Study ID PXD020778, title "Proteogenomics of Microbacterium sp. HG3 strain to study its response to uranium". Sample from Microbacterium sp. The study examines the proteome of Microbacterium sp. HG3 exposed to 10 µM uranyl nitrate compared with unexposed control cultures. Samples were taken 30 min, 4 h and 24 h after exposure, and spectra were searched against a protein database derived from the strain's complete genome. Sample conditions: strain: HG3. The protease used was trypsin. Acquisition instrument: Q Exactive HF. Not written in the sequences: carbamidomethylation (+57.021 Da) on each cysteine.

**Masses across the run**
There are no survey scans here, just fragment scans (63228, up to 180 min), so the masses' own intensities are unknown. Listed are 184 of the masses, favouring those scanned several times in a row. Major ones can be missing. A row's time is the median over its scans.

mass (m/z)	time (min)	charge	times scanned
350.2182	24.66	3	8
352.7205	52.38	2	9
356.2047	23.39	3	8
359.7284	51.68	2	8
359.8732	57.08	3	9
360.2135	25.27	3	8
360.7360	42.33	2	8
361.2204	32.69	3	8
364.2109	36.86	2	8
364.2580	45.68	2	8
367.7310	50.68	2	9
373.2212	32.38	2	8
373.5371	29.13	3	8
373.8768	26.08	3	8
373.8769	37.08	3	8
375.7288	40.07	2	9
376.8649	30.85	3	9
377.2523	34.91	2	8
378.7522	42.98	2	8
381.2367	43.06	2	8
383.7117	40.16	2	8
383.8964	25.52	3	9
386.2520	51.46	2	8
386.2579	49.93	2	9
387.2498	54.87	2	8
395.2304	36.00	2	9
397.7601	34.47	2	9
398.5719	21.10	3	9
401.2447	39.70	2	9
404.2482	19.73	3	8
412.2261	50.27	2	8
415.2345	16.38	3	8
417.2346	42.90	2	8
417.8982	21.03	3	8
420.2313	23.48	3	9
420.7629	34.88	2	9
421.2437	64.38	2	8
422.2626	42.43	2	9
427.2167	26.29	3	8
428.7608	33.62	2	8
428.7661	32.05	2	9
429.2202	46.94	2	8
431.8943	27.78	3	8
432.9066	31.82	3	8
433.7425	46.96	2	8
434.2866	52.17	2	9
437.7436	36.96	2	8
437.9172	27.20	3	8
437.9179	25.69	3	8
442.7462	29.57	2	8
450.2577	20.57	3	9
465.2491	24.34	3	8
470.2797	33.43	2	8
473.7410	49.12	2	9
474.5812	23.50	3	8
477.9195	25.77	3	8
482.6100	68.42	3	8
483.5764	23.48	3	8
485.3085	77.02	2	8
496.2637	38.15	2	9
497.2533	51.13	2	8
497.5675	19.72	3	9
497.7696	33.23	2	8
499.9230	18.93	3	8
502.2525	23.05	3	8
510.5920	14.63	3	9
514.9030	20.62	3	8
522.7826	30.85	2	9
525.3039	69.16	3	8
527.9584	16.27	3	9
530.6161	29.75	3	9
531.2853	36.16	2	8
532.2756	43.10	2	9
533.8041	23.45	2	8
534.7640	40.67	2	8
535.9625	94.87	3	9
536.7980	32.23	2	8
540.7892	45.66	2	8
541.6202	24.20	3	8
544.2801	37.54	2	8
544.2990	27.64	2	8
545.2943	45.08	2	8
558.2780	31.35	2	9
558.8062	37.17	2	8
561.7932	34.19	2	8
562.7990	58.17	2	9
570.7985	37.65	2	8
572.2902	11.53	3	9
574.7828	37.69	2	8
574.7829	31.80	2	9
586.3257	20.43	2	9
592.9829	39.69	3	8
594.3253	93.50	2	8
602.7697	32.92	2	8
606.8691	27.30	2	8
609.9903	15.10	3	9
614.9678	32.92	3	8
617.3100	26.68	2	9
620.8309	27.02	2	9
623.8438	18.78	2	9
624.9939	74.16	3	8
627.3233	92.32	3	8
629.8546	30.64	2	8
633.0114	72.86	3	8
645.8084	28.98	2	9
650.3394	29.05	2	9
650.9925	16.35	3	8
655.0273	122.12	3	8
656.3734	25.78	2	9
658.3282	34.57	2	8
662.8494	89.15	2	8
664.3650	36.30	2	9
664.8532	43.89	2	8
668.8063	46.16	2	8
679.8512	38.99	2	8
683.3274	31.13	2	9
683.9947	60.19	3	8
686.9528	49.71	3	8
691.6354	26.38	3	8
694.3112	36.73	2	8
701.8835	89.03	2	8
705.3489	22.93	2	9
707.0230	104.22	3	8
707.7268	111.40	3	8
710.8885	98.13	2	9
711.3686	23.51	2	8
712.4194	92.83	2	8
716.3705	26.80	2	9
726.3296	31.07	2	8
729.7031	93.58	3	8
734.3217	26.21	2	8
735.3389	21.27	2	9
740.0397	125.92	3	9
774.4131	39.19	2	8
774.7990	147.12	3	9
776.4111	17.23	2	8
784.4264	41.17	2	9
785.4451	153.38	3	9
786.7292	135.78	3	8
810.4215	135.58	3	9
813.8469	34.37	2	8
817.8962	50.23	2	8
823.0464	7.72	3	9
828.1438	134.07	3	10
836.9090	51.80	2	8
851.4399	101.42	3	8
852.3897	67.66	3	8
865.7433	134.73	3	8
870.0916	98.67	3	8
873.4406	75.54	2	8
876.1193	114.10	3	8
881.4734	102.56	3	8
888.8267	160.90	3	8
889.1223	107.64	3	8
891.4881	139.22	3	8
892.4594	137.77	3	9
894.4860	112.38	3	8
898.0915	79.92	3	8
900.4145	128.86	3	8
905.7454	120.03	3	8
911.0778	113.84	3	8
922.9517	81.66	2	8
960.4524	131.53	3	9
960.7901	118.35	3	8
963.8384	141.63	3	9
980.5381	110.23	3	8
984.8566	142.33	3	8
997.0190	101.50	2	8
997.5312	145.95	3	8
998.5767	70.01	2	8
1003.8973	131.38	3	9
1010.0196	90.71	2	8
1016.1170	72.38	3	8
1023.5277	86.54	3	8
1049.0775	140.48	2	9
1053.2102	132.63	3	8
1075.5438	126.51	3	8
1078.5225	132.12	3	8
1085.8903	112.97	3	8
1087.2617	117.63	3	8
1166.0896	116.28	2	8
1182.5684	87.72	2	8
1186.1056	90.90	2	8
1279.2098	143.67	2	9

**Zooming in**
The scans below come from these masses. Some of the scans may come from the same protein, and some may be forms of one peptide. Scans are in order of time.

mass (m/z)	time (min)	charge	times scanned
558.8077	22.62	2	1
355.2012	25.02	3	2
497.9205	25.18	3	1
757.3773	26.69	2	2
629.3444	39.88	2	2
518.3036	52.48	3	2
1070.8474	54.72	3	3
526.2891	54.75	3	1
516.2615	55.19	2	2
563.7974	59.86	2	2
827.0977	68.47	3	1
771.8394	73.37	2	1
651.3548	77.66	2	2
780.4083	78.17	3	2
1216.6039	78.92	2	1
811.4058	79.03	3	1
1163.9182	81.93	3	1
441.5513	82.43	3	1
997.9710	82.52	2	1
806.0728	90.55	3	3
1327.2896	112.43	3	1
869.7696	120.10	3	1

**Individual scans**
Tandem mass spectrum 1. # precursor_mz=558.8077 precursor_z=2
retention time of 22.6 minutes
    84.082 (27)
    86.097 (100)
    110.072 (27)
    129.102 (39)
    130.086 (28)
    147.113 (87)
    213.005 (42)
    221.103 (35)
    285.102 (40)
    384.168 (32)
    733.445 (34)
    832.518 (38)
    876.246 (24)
Fragment assignments: 147.113 is y(1) +K, 733.445 is y(7), 832.518 is y(8) +V, 285.102 is b(2) +M(+15.99)H, 384.168 is b(3) +V, 129.102 is y(1)-H2O, 130.086 is y(1)-NH3, 221.103 is b(2)-CH4SO, 84.082 is immonium K-NH3, 86.097 is immonium L/I, 110.072 is immonium H
Possible identities: {"M(+15.99)HVLSVSSLK": "90%"}
Source protein: ParA family protein (NMQ05_07075, A0ACD4BA50, Microbacterium maritypicum)

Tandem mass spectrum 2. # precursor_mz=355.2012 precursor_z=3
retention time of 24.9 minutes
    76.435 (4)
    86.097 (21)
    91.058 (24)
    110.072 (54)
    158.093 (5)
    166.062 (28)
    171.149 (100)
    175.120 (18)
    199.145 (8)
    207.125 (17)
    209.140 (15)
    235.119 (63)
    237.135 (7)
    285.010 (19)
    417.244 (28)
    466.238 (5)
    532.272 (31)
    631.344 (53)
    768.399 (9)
Fragment assignments: 175.120 is y(1) +R, 417.244 is y(3) +LE, 532.272 is y(4) +D, 631.344 is y(5) +V, 768.399 is y(6) +H, 199.145 is b(2) +VV, 158.093 is y(1)-NH3, 171.149 is a(2), 207.125 is int PH-CO, 209.140 is int HV-CO, 235.119 is int PH, 237.135 is int HV, 86.097 is immonium L/I, 110.072 is immonium H
Possible identities: {"VVPHVDLER": "99%"}

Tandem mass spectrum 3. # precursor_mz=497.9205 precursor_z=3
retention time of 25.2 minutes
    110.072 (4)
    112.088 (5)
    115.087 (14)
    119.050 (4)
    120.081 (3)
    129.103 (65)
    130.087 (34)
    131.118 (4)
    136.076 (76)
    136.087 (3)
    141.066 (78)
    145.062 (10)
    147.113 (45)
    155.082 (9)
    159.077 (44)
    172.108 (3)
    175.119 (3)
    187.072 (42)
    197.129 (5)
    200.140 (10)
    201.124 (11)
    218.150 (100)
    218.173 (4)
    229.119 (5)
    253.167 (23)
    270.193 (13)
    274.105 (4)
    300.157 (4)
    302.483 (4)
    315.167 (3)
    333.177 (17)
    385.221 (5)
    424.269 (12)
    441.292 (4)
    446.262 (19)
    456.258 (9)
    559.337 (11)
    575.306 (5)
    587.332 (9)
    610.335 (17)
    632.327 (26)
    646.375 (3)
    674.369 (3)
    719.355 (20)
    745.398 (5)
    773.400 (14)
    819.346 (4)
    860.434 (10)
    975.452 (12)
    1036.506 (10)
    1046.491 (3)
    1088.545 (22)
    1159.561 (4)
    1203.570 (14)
Fragment assignments: 147.113 is y(1) +K, 218.150 is y(2) +A, 333.177 is y(3) +D, 446.262 is y(4) +L, 575.306 is y(5) +E, 632.327 is y(6) +G, 719.355 is y(7) +S, 1036.506 is y(10) +PGY, 187.072 is b(2) +AD, 300.157 is b(3) +I, 456.258 is b(4) +R, 610.335 is b(6) +PG, 773.400 is b(7) +Y, 860.434 is b(8) +S, 1046.491 is b(10) +GE, 129.103 is y(1)-H2O, 130.087 is y(1)-NH3, 200.140 is y(2)-H2O, 201.124 is y(2)-NH3, 315.167 is y(3)-H2O, 159.077 is a(2), 745.398 is a(7), 145.062 is int SG, 155.082 is int PG, 229.119 is int DI, 270.193 is int IR, 274.105 is int SGE, 385.221 is int DIR, 424.269 is int IRPG, 112.088 is immonium R-NH3, 136.076 is immonium Y
Possible identities: {"ADIRPGYSGELDAK": "99%"}
Source protein: Thiamine-binding protein (F6W70_06120, A0AAD3X442, Microbacterium maritypicum)

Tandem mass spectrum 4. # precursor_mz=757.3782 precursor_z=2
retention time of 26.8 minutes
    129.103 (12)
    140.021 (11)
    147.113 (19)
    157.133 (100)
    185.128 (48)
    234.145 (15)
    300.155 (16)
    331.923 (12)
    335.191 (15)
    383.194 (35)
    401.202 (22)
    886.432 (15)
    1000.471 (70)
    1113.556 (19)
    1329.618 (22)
Fragment assignments: 147.113 is y(1) +K, 234.145 is y(2) +S, 335.191 is y(3) +T, 886.432 is y(8), 1000.471 is y(9) +N, 1113.556 is y(10) +L, 1329.618 is y(12) +DT, 185.128 is b(2) +AL, 300.155 is b(3) +D, 401.202 is b(4) +T, 129.103 is y(1)-H2O, 383.194 is b(4)-H2O, 157.133 is a(2)
Possible identities: {"ALDTLNDEGHLTSK": "99%"}

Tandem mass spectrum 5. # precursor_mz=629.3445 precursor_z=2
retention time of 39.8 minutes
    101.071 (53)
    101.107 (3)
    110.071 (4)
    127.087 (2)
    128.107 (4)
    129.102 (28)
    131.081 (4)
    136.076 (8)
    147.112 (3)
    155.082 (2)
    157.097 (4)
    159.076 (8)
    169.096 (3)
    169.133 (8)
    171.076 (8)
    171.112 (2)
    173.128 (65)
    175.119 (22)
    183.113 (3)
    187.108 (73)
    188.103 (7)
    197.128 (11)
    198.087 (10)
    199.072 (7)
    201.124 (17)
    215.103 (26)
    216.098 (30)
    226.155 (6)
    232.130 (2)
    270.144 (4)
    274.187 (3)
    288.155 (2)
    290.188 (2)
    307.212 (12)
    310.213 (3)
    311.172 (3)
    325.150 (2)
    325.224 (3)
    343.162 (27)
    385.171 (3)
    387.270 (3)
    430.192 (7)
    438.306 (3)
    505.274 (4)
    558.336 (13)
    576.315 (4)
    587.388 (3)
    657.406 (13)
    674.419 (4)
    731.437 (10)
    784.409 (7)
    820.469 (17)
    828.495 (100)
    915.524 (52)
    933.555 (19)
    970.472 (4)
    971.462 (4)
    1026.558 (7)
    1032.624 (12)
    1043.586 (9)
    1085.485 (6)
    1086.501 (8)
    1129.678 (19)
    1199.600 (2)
Fragment assignments: 175.119 is y(1) +R, 274.187 is y(2) +V, 387.270 is y(3) +L, 587.388 is y(5) +TV, 674.419 is y(6) +S, 731.437 is y(7) +G, 828.495 is y(8) +P, 915.524 is y(9) +S, 1043.586 is y(10) +Q, 215.103 is b(2) +DV, 343.162 is b(3) +Q, 430.192 is b(4) +S, 1026.558 is y(10)-NH3, 325.150 is b(3)-H2O, 187.108 is a(2), 127.087 is int PG-CO, 155.082 is int PG, 173.128 is int TV-CO, 183.113 is int TV-H2O, 188.103 is int QS-CO, 198.087 is int QS-H2O, 201.124 is int TV, 216.098 is int QS, 270.144 is int STV-H2O, 288.155 is int STV, 101.071 is immonium Q
Possible identities: {"DVQSPGSTVLVR": "99%"}
Likely interfering peptide: KPVLYVGGGVIR, 2+, precursor 629.39. Ions: 226.155 is b(2), 325.224 is b(3), 438.306 is b(4), 558.336 is y(6), 657.406 is y(7), 820.469 is y(8), 933.555 is y(9), 1032.624 is y(10), 1129.678 is y(11)

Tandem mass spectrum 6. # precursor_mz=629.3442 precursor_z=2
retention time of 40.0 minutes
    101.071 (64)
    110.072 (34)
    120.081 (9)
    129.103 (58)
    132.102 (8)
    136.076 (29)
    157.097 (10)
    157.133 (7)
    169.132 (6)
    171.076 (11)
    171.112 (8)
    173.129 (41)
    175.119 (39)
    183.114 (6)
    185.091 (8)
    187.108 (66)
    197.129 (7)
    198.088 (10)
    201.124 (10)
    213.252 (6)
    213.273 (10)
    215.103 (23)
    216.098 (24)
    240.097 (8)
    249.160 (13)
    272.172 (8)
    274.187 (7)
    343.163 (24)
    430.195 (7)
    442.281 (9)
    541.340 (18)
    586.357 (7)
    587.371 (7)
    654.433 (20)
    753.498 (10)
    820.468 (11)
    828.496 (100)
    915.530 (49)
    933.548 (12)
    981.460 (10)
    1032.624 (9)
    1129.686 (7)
The same precursor as scan 5 and at about the same time. Shared peaks include scan 5's b(2), b(3), b(4), y(1), y(2), y(8) and y(9).
Fragment assignments: 175.119 is y(1) +R, 274.187 is y(2) +V, 828.496 is y(8), 915.530 is y(9) +S, 215.103 is b(2) +DV, 343.163 is b(3) +Q, 430.195 is b(4) +S, 187.108 is a(2), 101.071 is immonium Q
Possible identities: {"DVQSPGSTVLVR": "90%"}

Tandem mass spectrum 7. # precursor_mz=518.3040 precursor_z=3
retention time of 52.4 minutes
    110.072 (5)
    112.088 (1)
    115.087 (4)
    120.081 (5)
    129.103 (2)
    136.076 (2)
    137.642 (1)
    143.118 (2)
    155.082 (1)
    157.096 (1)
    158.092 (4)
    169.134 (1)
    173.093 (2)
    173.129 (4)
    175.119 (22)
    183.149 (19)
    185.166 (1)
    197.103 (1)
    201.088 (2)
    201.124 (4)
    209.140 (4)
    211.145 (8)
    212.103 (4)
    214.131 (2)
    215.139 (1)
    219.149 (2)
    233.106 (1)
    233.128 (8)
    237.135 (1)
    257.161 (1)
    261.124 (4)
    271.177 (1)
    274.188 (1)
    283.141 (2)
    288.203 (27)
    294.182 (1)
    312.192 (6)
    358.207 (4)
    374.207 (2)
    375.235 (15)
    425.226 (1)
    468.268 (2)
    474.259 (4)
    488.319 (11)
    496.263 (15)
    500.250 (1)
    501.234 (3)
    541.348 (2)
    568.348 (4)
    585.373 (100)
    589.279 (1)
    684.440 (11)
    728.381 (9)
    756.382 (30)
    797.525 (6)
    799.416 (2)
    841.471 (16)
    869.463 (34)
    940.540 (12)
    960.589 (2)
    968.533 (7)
Fragment assignments: 175.119 is y(1) +R, 274.188 is y(2) +V, 375.235 is y(3) +T, 488.319 is y(4) +I, 585.373 is y(5) +P, 684.440 is y(6) +V, 797.525 is y(7) +L, 960.589 is y(8) +Y, 214.131 is b(2) +GR, 425.226 is b(4) +PN, 496.263 is b(5) +A, 756.382 is b(7) +PY, 869.463 is b(8) +L, 968.533 is b(9) +V, 158.092 is y(1)-NH3, 257.161 is y(2)-NH3, 358.207 is y(3)-NH3, 568.348 is y(5)-NH3, 197.103 is b(2)-NH3, 468.268 is a(5), 728.381 is a(7), 841.471 is a(8), 940.540 is a(9), 173.129 is int TV-CO, 183.149 is int PI-CO, 201.124 is int TV, 211.145 is int PI, 212.103 is int PN, 215.139 is int IT, 233.128 is int PY-CO, 261.124 is int PY, 283.141 is int PNA, 294.182 is int PIT-H2O, 312.192 is int PIT, 374.207 is int PYL, 112.088 is immonium R-NH3, 136.076 is immonium Y
Possible identities: {"GRPNAPYLVPITVR": "70%", "GRPNAPYLVPLTVR": "30%"}
Source protein: TatD family hydrolase (PWF71_11905, A0AAJ5SHN1, Microbacterium maritypicum)

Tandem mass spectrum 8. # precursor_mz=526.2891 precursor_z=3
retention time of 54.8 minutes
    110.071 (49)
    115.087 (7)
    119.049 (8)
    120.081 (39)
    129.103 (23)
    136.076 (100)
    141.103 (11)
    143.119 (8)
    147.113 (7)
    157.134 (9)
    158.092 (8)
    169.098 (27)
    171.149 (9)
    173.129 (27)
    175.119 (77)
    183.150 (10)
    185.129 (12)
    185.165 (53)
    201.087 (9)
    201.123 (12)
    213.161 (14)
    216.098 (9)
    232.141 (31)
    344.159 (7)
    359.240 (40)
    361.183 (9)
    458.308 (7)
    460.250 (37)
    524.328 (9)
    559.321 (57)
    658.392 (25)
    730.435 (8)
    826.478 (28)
Fragment assignments: -
Possible identities: no peptide assigned

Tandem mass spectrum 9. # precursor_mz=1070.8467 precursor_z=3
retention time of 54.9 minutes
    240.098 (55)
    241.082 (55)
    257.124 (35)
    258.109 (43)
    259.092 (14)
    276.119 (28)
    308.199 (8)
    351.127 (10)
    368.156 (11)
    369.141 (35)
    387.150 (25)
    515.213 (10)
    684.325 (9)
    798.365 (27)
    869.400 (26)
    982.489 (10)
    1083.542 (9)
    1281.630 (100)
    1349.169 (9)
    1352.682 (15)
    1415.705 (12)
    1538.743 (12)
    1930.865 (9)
Fragment assignments: 684.325 is y(5), 798.365 is y(6) +N, 869.400 is y(7) +A, 982.489 is y(8) +L, 1083.542 is y(9) +T, 1281.630 is y(11) +PT, 1352.682 is y(12) +A, 1538.743 is y(14) +GE, 259.092 is b(2) +(+42.01)-SE, 387.150 is b(3) +Q, 515.213 is b(4) +Q, 241.082 is b(2)-H2O, 369.141 is b(3)-H2O, 240.098 is int EQ-H2O, 257.124 is int QQ, 258.109 is int EQ, 308.199 is int PPL
Possible identities: {"(+42.01)-SEQQPPLATHSPQASAGEAPTTLANGEWHR": "90%"}

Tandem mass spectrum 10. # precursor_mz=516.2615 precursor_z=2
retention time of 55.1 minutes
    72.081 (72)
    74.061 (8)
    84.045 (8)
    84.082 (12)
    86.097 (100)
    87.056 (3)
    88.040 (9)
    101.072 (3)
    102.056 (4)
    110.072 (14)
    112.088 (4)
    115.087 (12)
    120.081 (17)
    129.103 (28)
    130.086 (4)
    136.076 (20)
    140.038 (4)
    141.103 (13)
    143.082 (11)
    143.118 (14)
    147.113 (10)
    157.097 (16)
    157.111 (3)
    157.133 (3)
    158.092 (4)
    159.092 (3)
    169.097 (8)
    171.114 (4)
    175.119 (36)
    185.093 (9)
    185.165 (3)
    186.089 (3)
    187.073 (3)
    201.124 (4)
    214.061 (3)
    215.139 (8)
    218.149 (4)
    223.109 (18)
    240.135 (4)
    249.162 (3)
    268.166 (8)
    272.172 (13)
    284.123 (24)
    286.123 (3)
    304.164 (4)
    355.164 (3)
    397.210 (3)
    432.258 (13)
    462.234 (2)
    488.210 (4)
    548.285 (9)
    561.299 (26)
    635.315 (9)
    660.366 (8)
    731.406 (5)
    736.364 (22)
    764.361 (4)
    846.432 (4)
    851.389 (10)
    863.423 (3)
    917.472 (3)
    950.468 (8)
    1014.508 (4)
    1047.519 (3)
Fragment assignments: 147.113 is y(1) +K, 218.149 is y(2) +A, 548.285 is y(5) +SGW, 635.315 is y(6) +S, 736.364 is y(7) +T, 397.210 is b(4), 129.103 is y(1)-H2O, 130.086 is y(1)-NH3, 201.124 is y(2)-NH3, 84.045 is a(1), 268.166 is a(3), 74.061 is immonium T, 84.082 is immonium K-NH3, 86.097 is immonium L/I, 101.072 is immonium Q, 159.092 is immonium W
Possible identities: {"(-17.03)-QAITSSGWAK": "99%"}
Source protein: ParA family protein (NMQ05_07075, A0ACD4BA50, Microbacterium maritypicum)

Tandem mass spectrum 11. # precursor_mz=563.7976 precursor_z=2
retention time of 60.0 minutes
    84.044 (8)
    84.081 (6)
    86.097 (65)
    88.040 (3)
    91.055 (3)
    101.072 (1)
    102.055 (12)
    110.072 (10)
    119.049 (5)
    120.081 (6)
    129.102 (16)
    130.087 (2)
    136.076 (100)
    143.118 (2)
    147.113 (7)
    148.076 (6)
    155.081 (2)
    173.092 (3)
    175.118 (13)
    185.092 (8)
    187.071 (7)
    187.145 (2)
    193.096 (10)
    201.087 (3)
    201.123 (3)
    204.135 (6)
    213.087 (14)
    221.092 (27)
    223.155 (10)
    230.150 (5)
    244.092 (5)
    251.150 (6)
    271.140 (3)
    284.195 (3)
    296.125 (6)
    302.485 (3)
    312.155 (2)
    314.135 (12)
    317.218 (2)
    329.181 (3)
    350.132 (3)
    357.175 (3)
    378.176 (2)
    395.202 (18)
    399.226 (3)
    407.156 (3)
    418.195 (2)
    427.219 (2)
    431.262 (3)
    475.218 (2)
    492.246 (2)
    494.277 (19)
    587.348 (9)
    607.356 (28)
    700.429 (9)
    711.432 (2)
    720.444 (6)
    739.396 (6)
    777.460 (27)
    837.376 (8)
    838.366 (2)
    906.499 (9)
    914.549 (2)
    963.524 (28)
Fragment assignments: 175.118 is y(1) +R, 395.202 is y(3) +GY, 607.356 is y(5) +LV, 720.444 is y(6) +L, 777.460 is y(7) +G, 906.499 is y(8) +E, 963.524 is y(9) +G, 221.092 is b(2) +YG, 350.132 is b(3) +E, 407.156 is b(4) +G, 378.176 is y(3)-NH3, 193.096 is a(2), 187.071 is int GE, 244.092 is int GEG, 284.195 is int GLL, 357.175 is int GEGL, 84.044 is immonium E-H2O, 86.097 is immonium L/I, 102.055 is immonium E, 136.076 is immonium Y
Possible identities: {"YGEGLLVGYR": "99%"}
Source protein: Exo-alpha-(1->6)-L-arabinopyranosidase (MLI01_27100, A0A4Y4B7H8, Microbacterium maritypicum)

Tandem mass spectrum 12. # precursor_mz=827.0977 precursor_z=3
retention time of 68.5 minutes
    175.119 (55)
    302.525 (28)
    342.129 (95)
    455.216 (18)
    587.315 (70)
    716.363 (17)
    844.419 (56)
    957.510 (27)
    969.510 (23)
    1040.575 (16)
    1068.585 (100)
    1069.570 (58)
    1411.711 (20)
Fragment assignments: 175.119 is y(1) +R, 587.315 is y(5), 716.363 is y(6) +E, 844.419 is y(7) +Q, 957.510 is y(8) +L, 1411.711 is y(12), 969.510 is b(10), 1068.585 is b(11) +V, 342.129 is int PED, 455.216 is int PEDL
Possible identities: {"IANAADRGTVVPEDLLQEPSIDR": "90%"}

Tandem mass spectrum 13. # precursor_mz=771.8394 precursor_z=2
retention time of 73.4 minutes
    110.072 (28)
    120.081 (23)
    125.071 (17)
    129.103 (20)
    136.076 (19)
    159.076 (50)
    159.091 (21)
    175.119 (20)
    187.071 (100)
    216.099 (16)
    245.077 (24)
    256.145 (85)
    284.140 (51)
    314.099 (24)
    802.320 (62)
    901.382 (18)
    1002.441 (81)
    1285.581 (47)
Fragment assignments: 802.320 is y(6), 901.382 is y(7) +V, 1002.441 is y(8) +T, 1285.581 is y(10) +PW, 187.071 is b(2) +DA, 129.103 is y(1)-H2O, 159.076 is a(2), 256.145 is int PW-CO, 284.140 is int PW, 136.076 is immonium Y, 159.091 is immonium W
Possible identities: {"DAAPWTVMCSYNK": "90%"}
Source protein: Exo-alpha-(1->6)-L-arabinopyranosidase (MLI01_27100, A0A4Y4B7H8, Microbacterium maritypicum)

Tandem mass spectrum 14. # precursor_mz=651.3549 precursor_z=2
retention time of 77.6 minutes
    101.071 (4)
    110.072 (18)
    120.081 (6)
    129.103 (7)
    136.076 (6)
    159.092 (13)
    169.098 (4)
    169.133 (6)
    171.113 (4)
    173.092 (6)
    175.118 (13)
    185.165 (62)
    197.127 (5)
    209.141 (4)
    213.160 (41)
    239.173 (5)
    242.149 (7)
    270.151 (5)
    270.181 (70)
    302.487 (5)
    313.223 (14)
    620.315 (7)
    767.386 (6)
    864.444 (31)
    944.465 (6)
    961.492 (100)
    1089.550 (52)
Fragment assignments: 175.118 is y(1) +R, 620.315 is y(5), 767.386 is y(6) +F, 864.444 is y(7) +P, 961.492 is y(8) +P, 1089.550 is y(10) +GA, 213.160 is b(2) +VL, 270.181 is b(3) +G, 944.465 is y(8)-NH3, 185.165 is a(2), 169.098 is int AP, 171.113 is int LG, 173.092 is int AT, 242.149 is int LGA, 120.081 is immonium F, 159.092 is immonium W
Possible identities: {"VLGAPPFSWATR": "99%"}

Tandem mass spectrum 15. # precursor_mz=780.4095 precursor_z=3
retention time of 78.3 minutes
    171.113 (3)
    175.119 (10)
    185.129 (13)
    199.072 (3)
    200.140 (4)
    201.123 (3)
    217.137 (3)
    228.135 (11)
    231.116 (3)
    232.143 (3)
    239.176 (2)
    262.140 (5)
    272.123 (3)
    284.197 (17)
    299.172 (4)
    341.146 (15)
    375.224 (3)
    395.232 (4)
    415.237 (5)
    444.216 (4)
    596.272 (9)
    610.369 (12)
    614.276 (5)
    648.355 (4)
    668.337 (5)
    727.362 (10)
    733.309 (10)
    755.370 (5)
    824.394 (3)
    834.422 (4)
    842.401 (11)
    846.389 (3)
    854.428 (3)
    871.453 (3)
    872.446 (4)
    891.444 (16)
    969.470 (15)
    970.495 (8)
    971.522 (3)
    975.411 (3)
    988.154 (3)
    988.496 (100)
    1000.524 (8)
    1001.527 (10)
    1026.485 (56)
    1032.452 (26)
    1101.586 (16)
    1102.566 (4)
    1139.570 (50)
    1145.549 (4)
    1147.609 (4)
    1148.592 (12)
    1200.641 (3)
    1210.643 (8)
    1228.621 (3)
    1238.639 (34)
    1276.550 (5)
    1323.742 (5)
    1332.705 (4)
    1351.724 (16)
Fragment assignments: 262.140 is y(2) +DK, 375.224 is y(3) +I, 648.355 is y(6) +SSV, 834.422 is y(8) +GE, 891.444 is y(9) +G, 988.496 is y(10) +P, 1101.586 is y(11) +I, 1200.641 is y(12) +V, 668.337 is b(6), 755.370 is b(7) +S, 969.470 is b(9) +VD, 1026.485 is b(10) +G, 1139.570 is b(11) +L, 1238.639 is b(12) +V, 1351.724 is b(13) +I, 1210.643 is a(12), 171.113 is int GL, 185.129 is int LA, 272.123 is int VDG, 341.146 is int PGGE
Possible identities: {"RPDDLASVDGLVIPGGESSVIDK": "99%"}

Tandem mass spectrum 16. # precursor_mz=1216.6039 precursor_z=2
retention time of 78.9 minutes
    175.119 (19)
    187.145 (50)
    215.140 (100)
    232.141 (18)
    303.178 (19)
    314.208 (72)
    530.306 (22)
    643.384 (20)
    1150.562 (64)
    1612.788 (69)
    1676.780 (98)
Fragment assignments: 175.119 is y(1) +R, 232.141 is y(2) +G, 303.178 is y(3) +A, 530.306 is y(5) +QV, 643.384 is y(6) +I, 1150.562 is y(11), 1676.780 is y(16), 215.140 is b(2) +TL, 314.208 is b(3) +V, 1612.788 is y(16)-CH4SO, 187.145 is a(2)
Possible identities: {"TLVVDLDPQSDVSTGM(+15.99)DIQVAGR": "90%"}
Source protein: ParA family protein (NMQ05_07075, A0ACD4BA50, Microbacterium maritypicum)

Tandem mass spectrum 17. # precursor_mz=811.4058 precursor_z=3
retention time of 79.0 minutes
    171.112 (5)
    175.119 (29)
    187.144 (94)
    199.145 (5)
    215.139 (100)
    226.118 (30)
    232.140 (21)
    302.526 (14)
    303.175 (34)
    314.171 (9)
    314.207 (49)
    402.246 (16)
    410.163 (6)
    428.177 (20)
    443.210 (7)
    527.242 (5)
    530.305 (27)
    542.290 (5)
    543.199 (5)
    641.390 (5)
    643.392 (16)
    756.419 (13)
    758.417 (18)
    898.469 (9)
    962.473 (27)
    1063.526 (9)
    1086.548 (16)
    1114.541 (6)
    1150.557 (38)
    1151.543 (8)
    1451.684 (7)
Same neutral mass as scan 16, in a different charge state and at about the same time. Recurring here: that scan's b(2), b(3), y(1), y(2), y(3), y(5), y(6) and y(11).
Fragment assignments: 175.119 is y(1) +R, 232.140 is y(2) +G, 303.175 is y(3) +A, 402.246 is y(4) +V, 530.305 is y(5) +Q, 643.392 is y(6) +I, 758.417 is y(7) +D, 962.473 is y(9) +GM(+15.99), 1063.526 is y(10) +T, 1150.557 is y(11) +S, 1451.684 is y(14) +SDV, 215.139 is b(2) +TL, 314.207 is b(3) +V, 641.390 is b(6) +VDL, 756.419 is b(7) +D, 898.469 is y(9)-CH4SO, 1086.548 is y(11)-CH4SO, 187.144 is a(2), 171.112 is int VA, 199.145 is int VV, 226.118 is int PQ, 314.171 is int VVD, 428.177 is int DPQS
Possible identities: {"TLVVDLDPQSDVSTGM(+15.99)DIQVAGR": "99%"}
Source protein: ParA family protein (NMQ05_07075, A0ACD4BA50, Microbacterium maritypicum)

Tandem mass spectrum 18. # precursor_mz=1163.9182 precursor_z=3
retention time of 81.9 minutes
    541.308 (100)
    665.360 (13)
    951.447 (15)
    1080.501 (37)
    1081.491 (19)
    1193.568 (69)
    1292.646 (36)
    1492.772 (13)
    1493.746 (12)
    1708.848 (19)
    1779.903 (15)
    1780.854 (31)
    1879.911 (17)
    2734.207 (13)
Fragment assignments: 665.360 is y(5), 951.447 is y(8) +NGD, 1080.501 is y(9) +E, 1193.568 is y(10) +L, 1292.646 is y(11) +V, 1492.772 is y(13) +SL, 1708.848 is y(15) +SE, 1779.903 is y(16) +A, 541.308 is b(5)
Possible identities: {"RPSTVAGAEGRDEWVVASESLVLENGDYEVVR": "90%"}

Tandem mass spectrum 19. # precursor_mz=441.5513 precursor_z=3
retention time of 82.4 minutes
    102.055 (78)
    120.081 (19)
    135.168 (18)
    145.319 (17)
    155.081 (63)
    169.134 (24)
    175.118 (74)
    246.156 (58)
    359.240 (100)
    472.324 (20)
Fragment assignments: 175.118 is y(1) +R
Possible identities: {"TTHPSPSPDDLR": "40%", "something unlisted": "60%"}
Source protein: Inositol phosphatase (MTE01_13450, A0A4Y3QMN0, Microbacterium testaceum), if the peptide is right

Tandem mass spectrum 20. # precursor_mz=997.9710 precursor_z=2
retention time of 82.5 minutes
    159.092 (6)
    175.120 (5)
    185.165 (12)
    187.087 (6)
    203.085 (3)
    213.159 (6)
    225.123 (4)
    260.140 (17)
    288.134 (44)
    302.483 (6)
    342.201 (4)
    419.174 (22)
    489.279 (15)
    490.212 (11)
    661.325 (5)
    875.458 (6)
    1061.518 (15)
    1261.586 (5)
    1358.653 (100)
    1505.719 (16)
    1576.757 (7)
Fragment assignments: 175.120 is y(1) +R, 489.279 is y(5), 661.325 is y(7) +GD, 875.458 is y(9) +TL, 1061.518 is y(11) +GE, 1261.586 is y(13) +AE, 1358.653 is y(14) +P, 1505.719 is y(15) +F, 1576.757 is y(16) +A, 288.134 is b(2) +TW, 419.174 is b(3) +M, 490.212 is b(4) +A, 260.140 is a(2), 203.085 is int MA, 159.092 is immonium W
Possible identities: {"TWMAFPAEGETLGDTAAAR": "95%"}

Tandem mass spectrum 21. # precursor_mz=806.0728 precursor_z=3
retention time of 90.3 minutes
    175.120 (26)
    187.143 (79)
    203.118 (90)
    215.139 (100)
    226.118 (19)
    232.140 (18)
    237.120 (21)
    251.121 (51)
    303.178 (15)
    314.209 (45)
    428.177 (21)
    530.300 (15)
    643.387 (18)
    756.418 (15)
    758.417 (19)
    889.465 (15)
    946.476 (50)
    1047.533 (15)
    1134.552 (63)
Relative to scan 16, this peptide measures about 16.00 Da lighter. Shared peaks include that scan's b(2), b(3), y(1), y(2), y(3), y(5) and y(6). Shifted by that mass: that scan's y(11) to 1134.552.
Fragment assignments: 175.120 is y(1) +R, 232.140 is y(2) +G, 303.178 is y(3) +A, 530.300 is y(5) +QV, 643.387 is y(6) +I, 758.417 is y(7) +D, 889.465 is y(8) +M, 946.476 is y(9) +G, 1047.533 is y(10) +T, 1134.552 is y(11) +S, 215.139 is b(2) +TL, 314.209 is b(3) +V, 756.418 is b(7), 187.143 is a(2), 226.118 is int PQ, 428.177 is int DPQS
Possible identities: {"TLVVDLDPQSDVSTGMDIQVAGR": "99%"}
Source protein: ParA family protein (NMQ05_07075, A0ACD4BA50, Microbacterium maritypicum)

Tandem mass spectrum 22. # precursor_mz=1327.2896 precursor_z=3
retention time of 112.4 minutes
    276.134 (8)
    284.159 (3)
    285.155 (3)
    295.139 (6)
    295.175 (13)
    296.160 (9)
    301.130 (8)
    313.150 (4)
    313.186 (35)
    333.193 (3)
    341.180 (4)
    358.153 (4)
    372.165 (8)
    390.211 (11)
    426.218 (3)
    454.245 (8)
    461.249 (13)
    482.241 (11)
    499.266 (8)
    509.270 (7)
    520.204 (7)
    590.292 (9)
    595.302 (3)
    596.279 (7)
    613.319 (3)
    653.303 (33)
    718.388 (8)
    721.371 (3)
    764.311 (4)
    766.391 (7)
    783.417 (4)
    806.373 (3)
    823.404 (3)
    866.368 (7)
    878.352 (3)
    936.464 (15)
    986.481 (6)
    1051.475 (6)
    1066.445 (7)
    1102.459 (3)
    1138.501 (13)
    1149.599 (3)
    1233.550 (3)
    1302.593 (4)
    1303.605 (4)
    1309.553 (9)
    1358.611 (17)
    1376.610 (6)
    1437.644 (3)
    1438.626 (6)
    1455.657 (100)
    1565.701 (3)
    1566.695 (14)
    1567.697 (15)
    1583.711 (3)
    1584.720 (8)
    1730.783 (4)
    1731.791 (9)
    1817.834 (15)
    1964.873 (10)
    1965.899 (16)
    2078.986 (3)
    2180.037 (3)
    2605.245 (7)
Fragment assignments: 333.193 is y(2) +WK, 390.211 is y(3) +G, 461.249 is y(4) +A, 590.292 is y(5) +E, 718.388 is y(6) +K, 936.464 is y(8) +SM, 1051.475 is y(9) +D, 1138.501 is y(10) +S, 1358.611 is y(12) +GY, 1455.657 is y(13) +P, 1583.711 is y(14) +Q, 1730.783 is y(15) +F, 1817.834 is y(16) +S, 1964.873 is y(17) +F, 313.186 is b(3) +QIA, 499.266 is b(4) +W, 613.319 is b(5) +N, 783.417 is b(7) +GL, 1376.610 is b(12), 1437.644 is y(13)-H2O, 1438.626 is y(13)-NH3, 1565.701 is y(14)-H2O, 1566.695 is y(14)-NH3, 295.175 is b(3)-H2O, 296.160 is b(3)-NH3, 482.241 is b(4)-NH3, 595.302 is b(5)-H2O, 596.279 is b(5)-NH3, 653.303 is b(6)-NH3, 766.391 is b(7)-NH3, 823.404 is b(8)-NH3, 986.481 is b(9)-NH3, 1584.720 is b(15)-NH3, 2605.245 is b(24)-NH3, 276.134 is int FQ, 285.155 is int NGL, 301.130 is int WN, 313.150 is int PAGS, 358.153 is int WNG, 372.165 is int AWN, 520.204 is int PGYSD, 1567.697 is y(14)-NH3 13C
Possible identities: {"QIAWNGLGYEEDPAGSLTLFSFQPGYSDSMKEAGWK": "99%"}

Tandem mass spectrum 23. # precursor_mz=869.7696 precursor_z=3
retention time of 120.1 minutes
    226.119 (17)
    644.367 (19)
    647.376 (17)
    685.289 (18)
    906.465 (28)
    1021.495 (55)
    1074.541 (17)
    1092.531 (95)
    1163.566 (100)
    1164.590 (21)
Fragment assignments: 644.367 is y(5), 906.465 is y(7) +FD, 1021.495 is y(8) +D, 1092.531 is y(9) +A, 1163.566 is y(10) +A, 1074.541 is b(10)
Possible identities: {"PLHIWPGDSAQELAADFDQLLDR": "90%"}
Source protein: ParA family protein (NMQ05_07075, A0ACD4BA50, Microbacterium maritypicum)

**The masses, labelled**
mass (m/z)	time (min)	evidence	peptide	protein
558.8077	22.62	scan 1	M(+15.99)HVLSVSSLK	ParA family protein (A0ACD4BA50)
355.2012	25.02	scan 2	VVPHVDLER	-
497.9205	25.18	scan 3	ADIRPGYSGELDAK	Thiamine-binding protein (A0AAD3X442)
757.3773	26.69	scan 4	ALDTLNDEGHLTSK	-
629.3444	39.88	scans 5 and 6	DVQSPGSTVLVR	-
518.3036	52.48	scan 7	GRPNAPYLVPITVR (I or L uncertain)	TatD family hydrolase (A0AAJ5SHN1)
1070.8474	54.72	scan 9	(+42.01)-SEQQPPLATHSPQASAGEAPTTLANGEWHR	-
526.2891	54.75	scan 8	unlabelled	-
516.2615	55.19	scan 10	(-17.03)-QAITSSGWAK	ParA family protein (A0ACD4BA50)
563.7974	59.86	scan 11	YGEGLLVGYR	Exo-alpha-(1->6)-L-arabinopyranosidase (A0A4Y4B7H8)
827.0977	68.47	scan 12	IANAADRGTVVPEDLLQEPSIDR	-
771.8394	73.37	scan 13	DAAPWTVMCSYNK	Exo-alpha-(1->6)-L-arabinopyranosidase (A0A4Y4B7H8)
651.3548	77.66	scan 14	VLGAPPFSWATR	-
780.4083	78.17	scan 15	RPDDLASVDGLVIPGGESSVIDK	-
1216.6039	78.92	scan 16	TLVVDLDPQSDVSTGM(+15.99)DIQVAGR	ParA family protein (A0ACD4BA50)
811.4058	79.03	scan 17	TLVVDLDPQSDVSTGM(+15.99)DIQVAGR	ParA family protein (A0ACD4BA50)
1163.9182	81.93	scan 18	RPSTVAGAEGRDEWVVASESLVLENGDYEVVR	-
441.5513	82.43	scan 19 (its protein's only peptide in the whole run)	TTHPSPSPDDLR (only a guess)	Inositol phosphatase (A0A4Y3QMN0), if the peptide is right (rests on one peptide)
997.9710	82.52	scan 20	TWMAFPAEGETLGDTAAAR	-
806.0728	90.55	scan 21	TLVVDLDPQSDVSTGMDIQVAGR	ParA family protein (A0ACD4BA50)
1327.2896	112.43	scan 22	QIAWNGLGYEEDPAGSLTLFSFQPGYSDSMKEAGWK	-
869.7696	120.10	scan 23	PLHIWPGDSAQELAADFDQLLDR	ParA family protein (A0ACD4BA50)

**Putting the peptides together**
- Scans 1, 10, 16, 17, 21 and 23: 4 peptides of ParA family protein (NMQ05_07075, A0ACD4BA50, Microbacterium maritypicum). These scans cover residues 1-10, 33-55, 72-81 and 232-254 of its 270 residues.
- Scans 11 and 13: 2 peptides of Exo-alpha-(1->6)-L-arabinopyranosidase (MLI01_27100, A0A4Y4B7H8, Microbacterium maritypicum). These scans cover residues 186-198 and 523-532 of its 761 residues.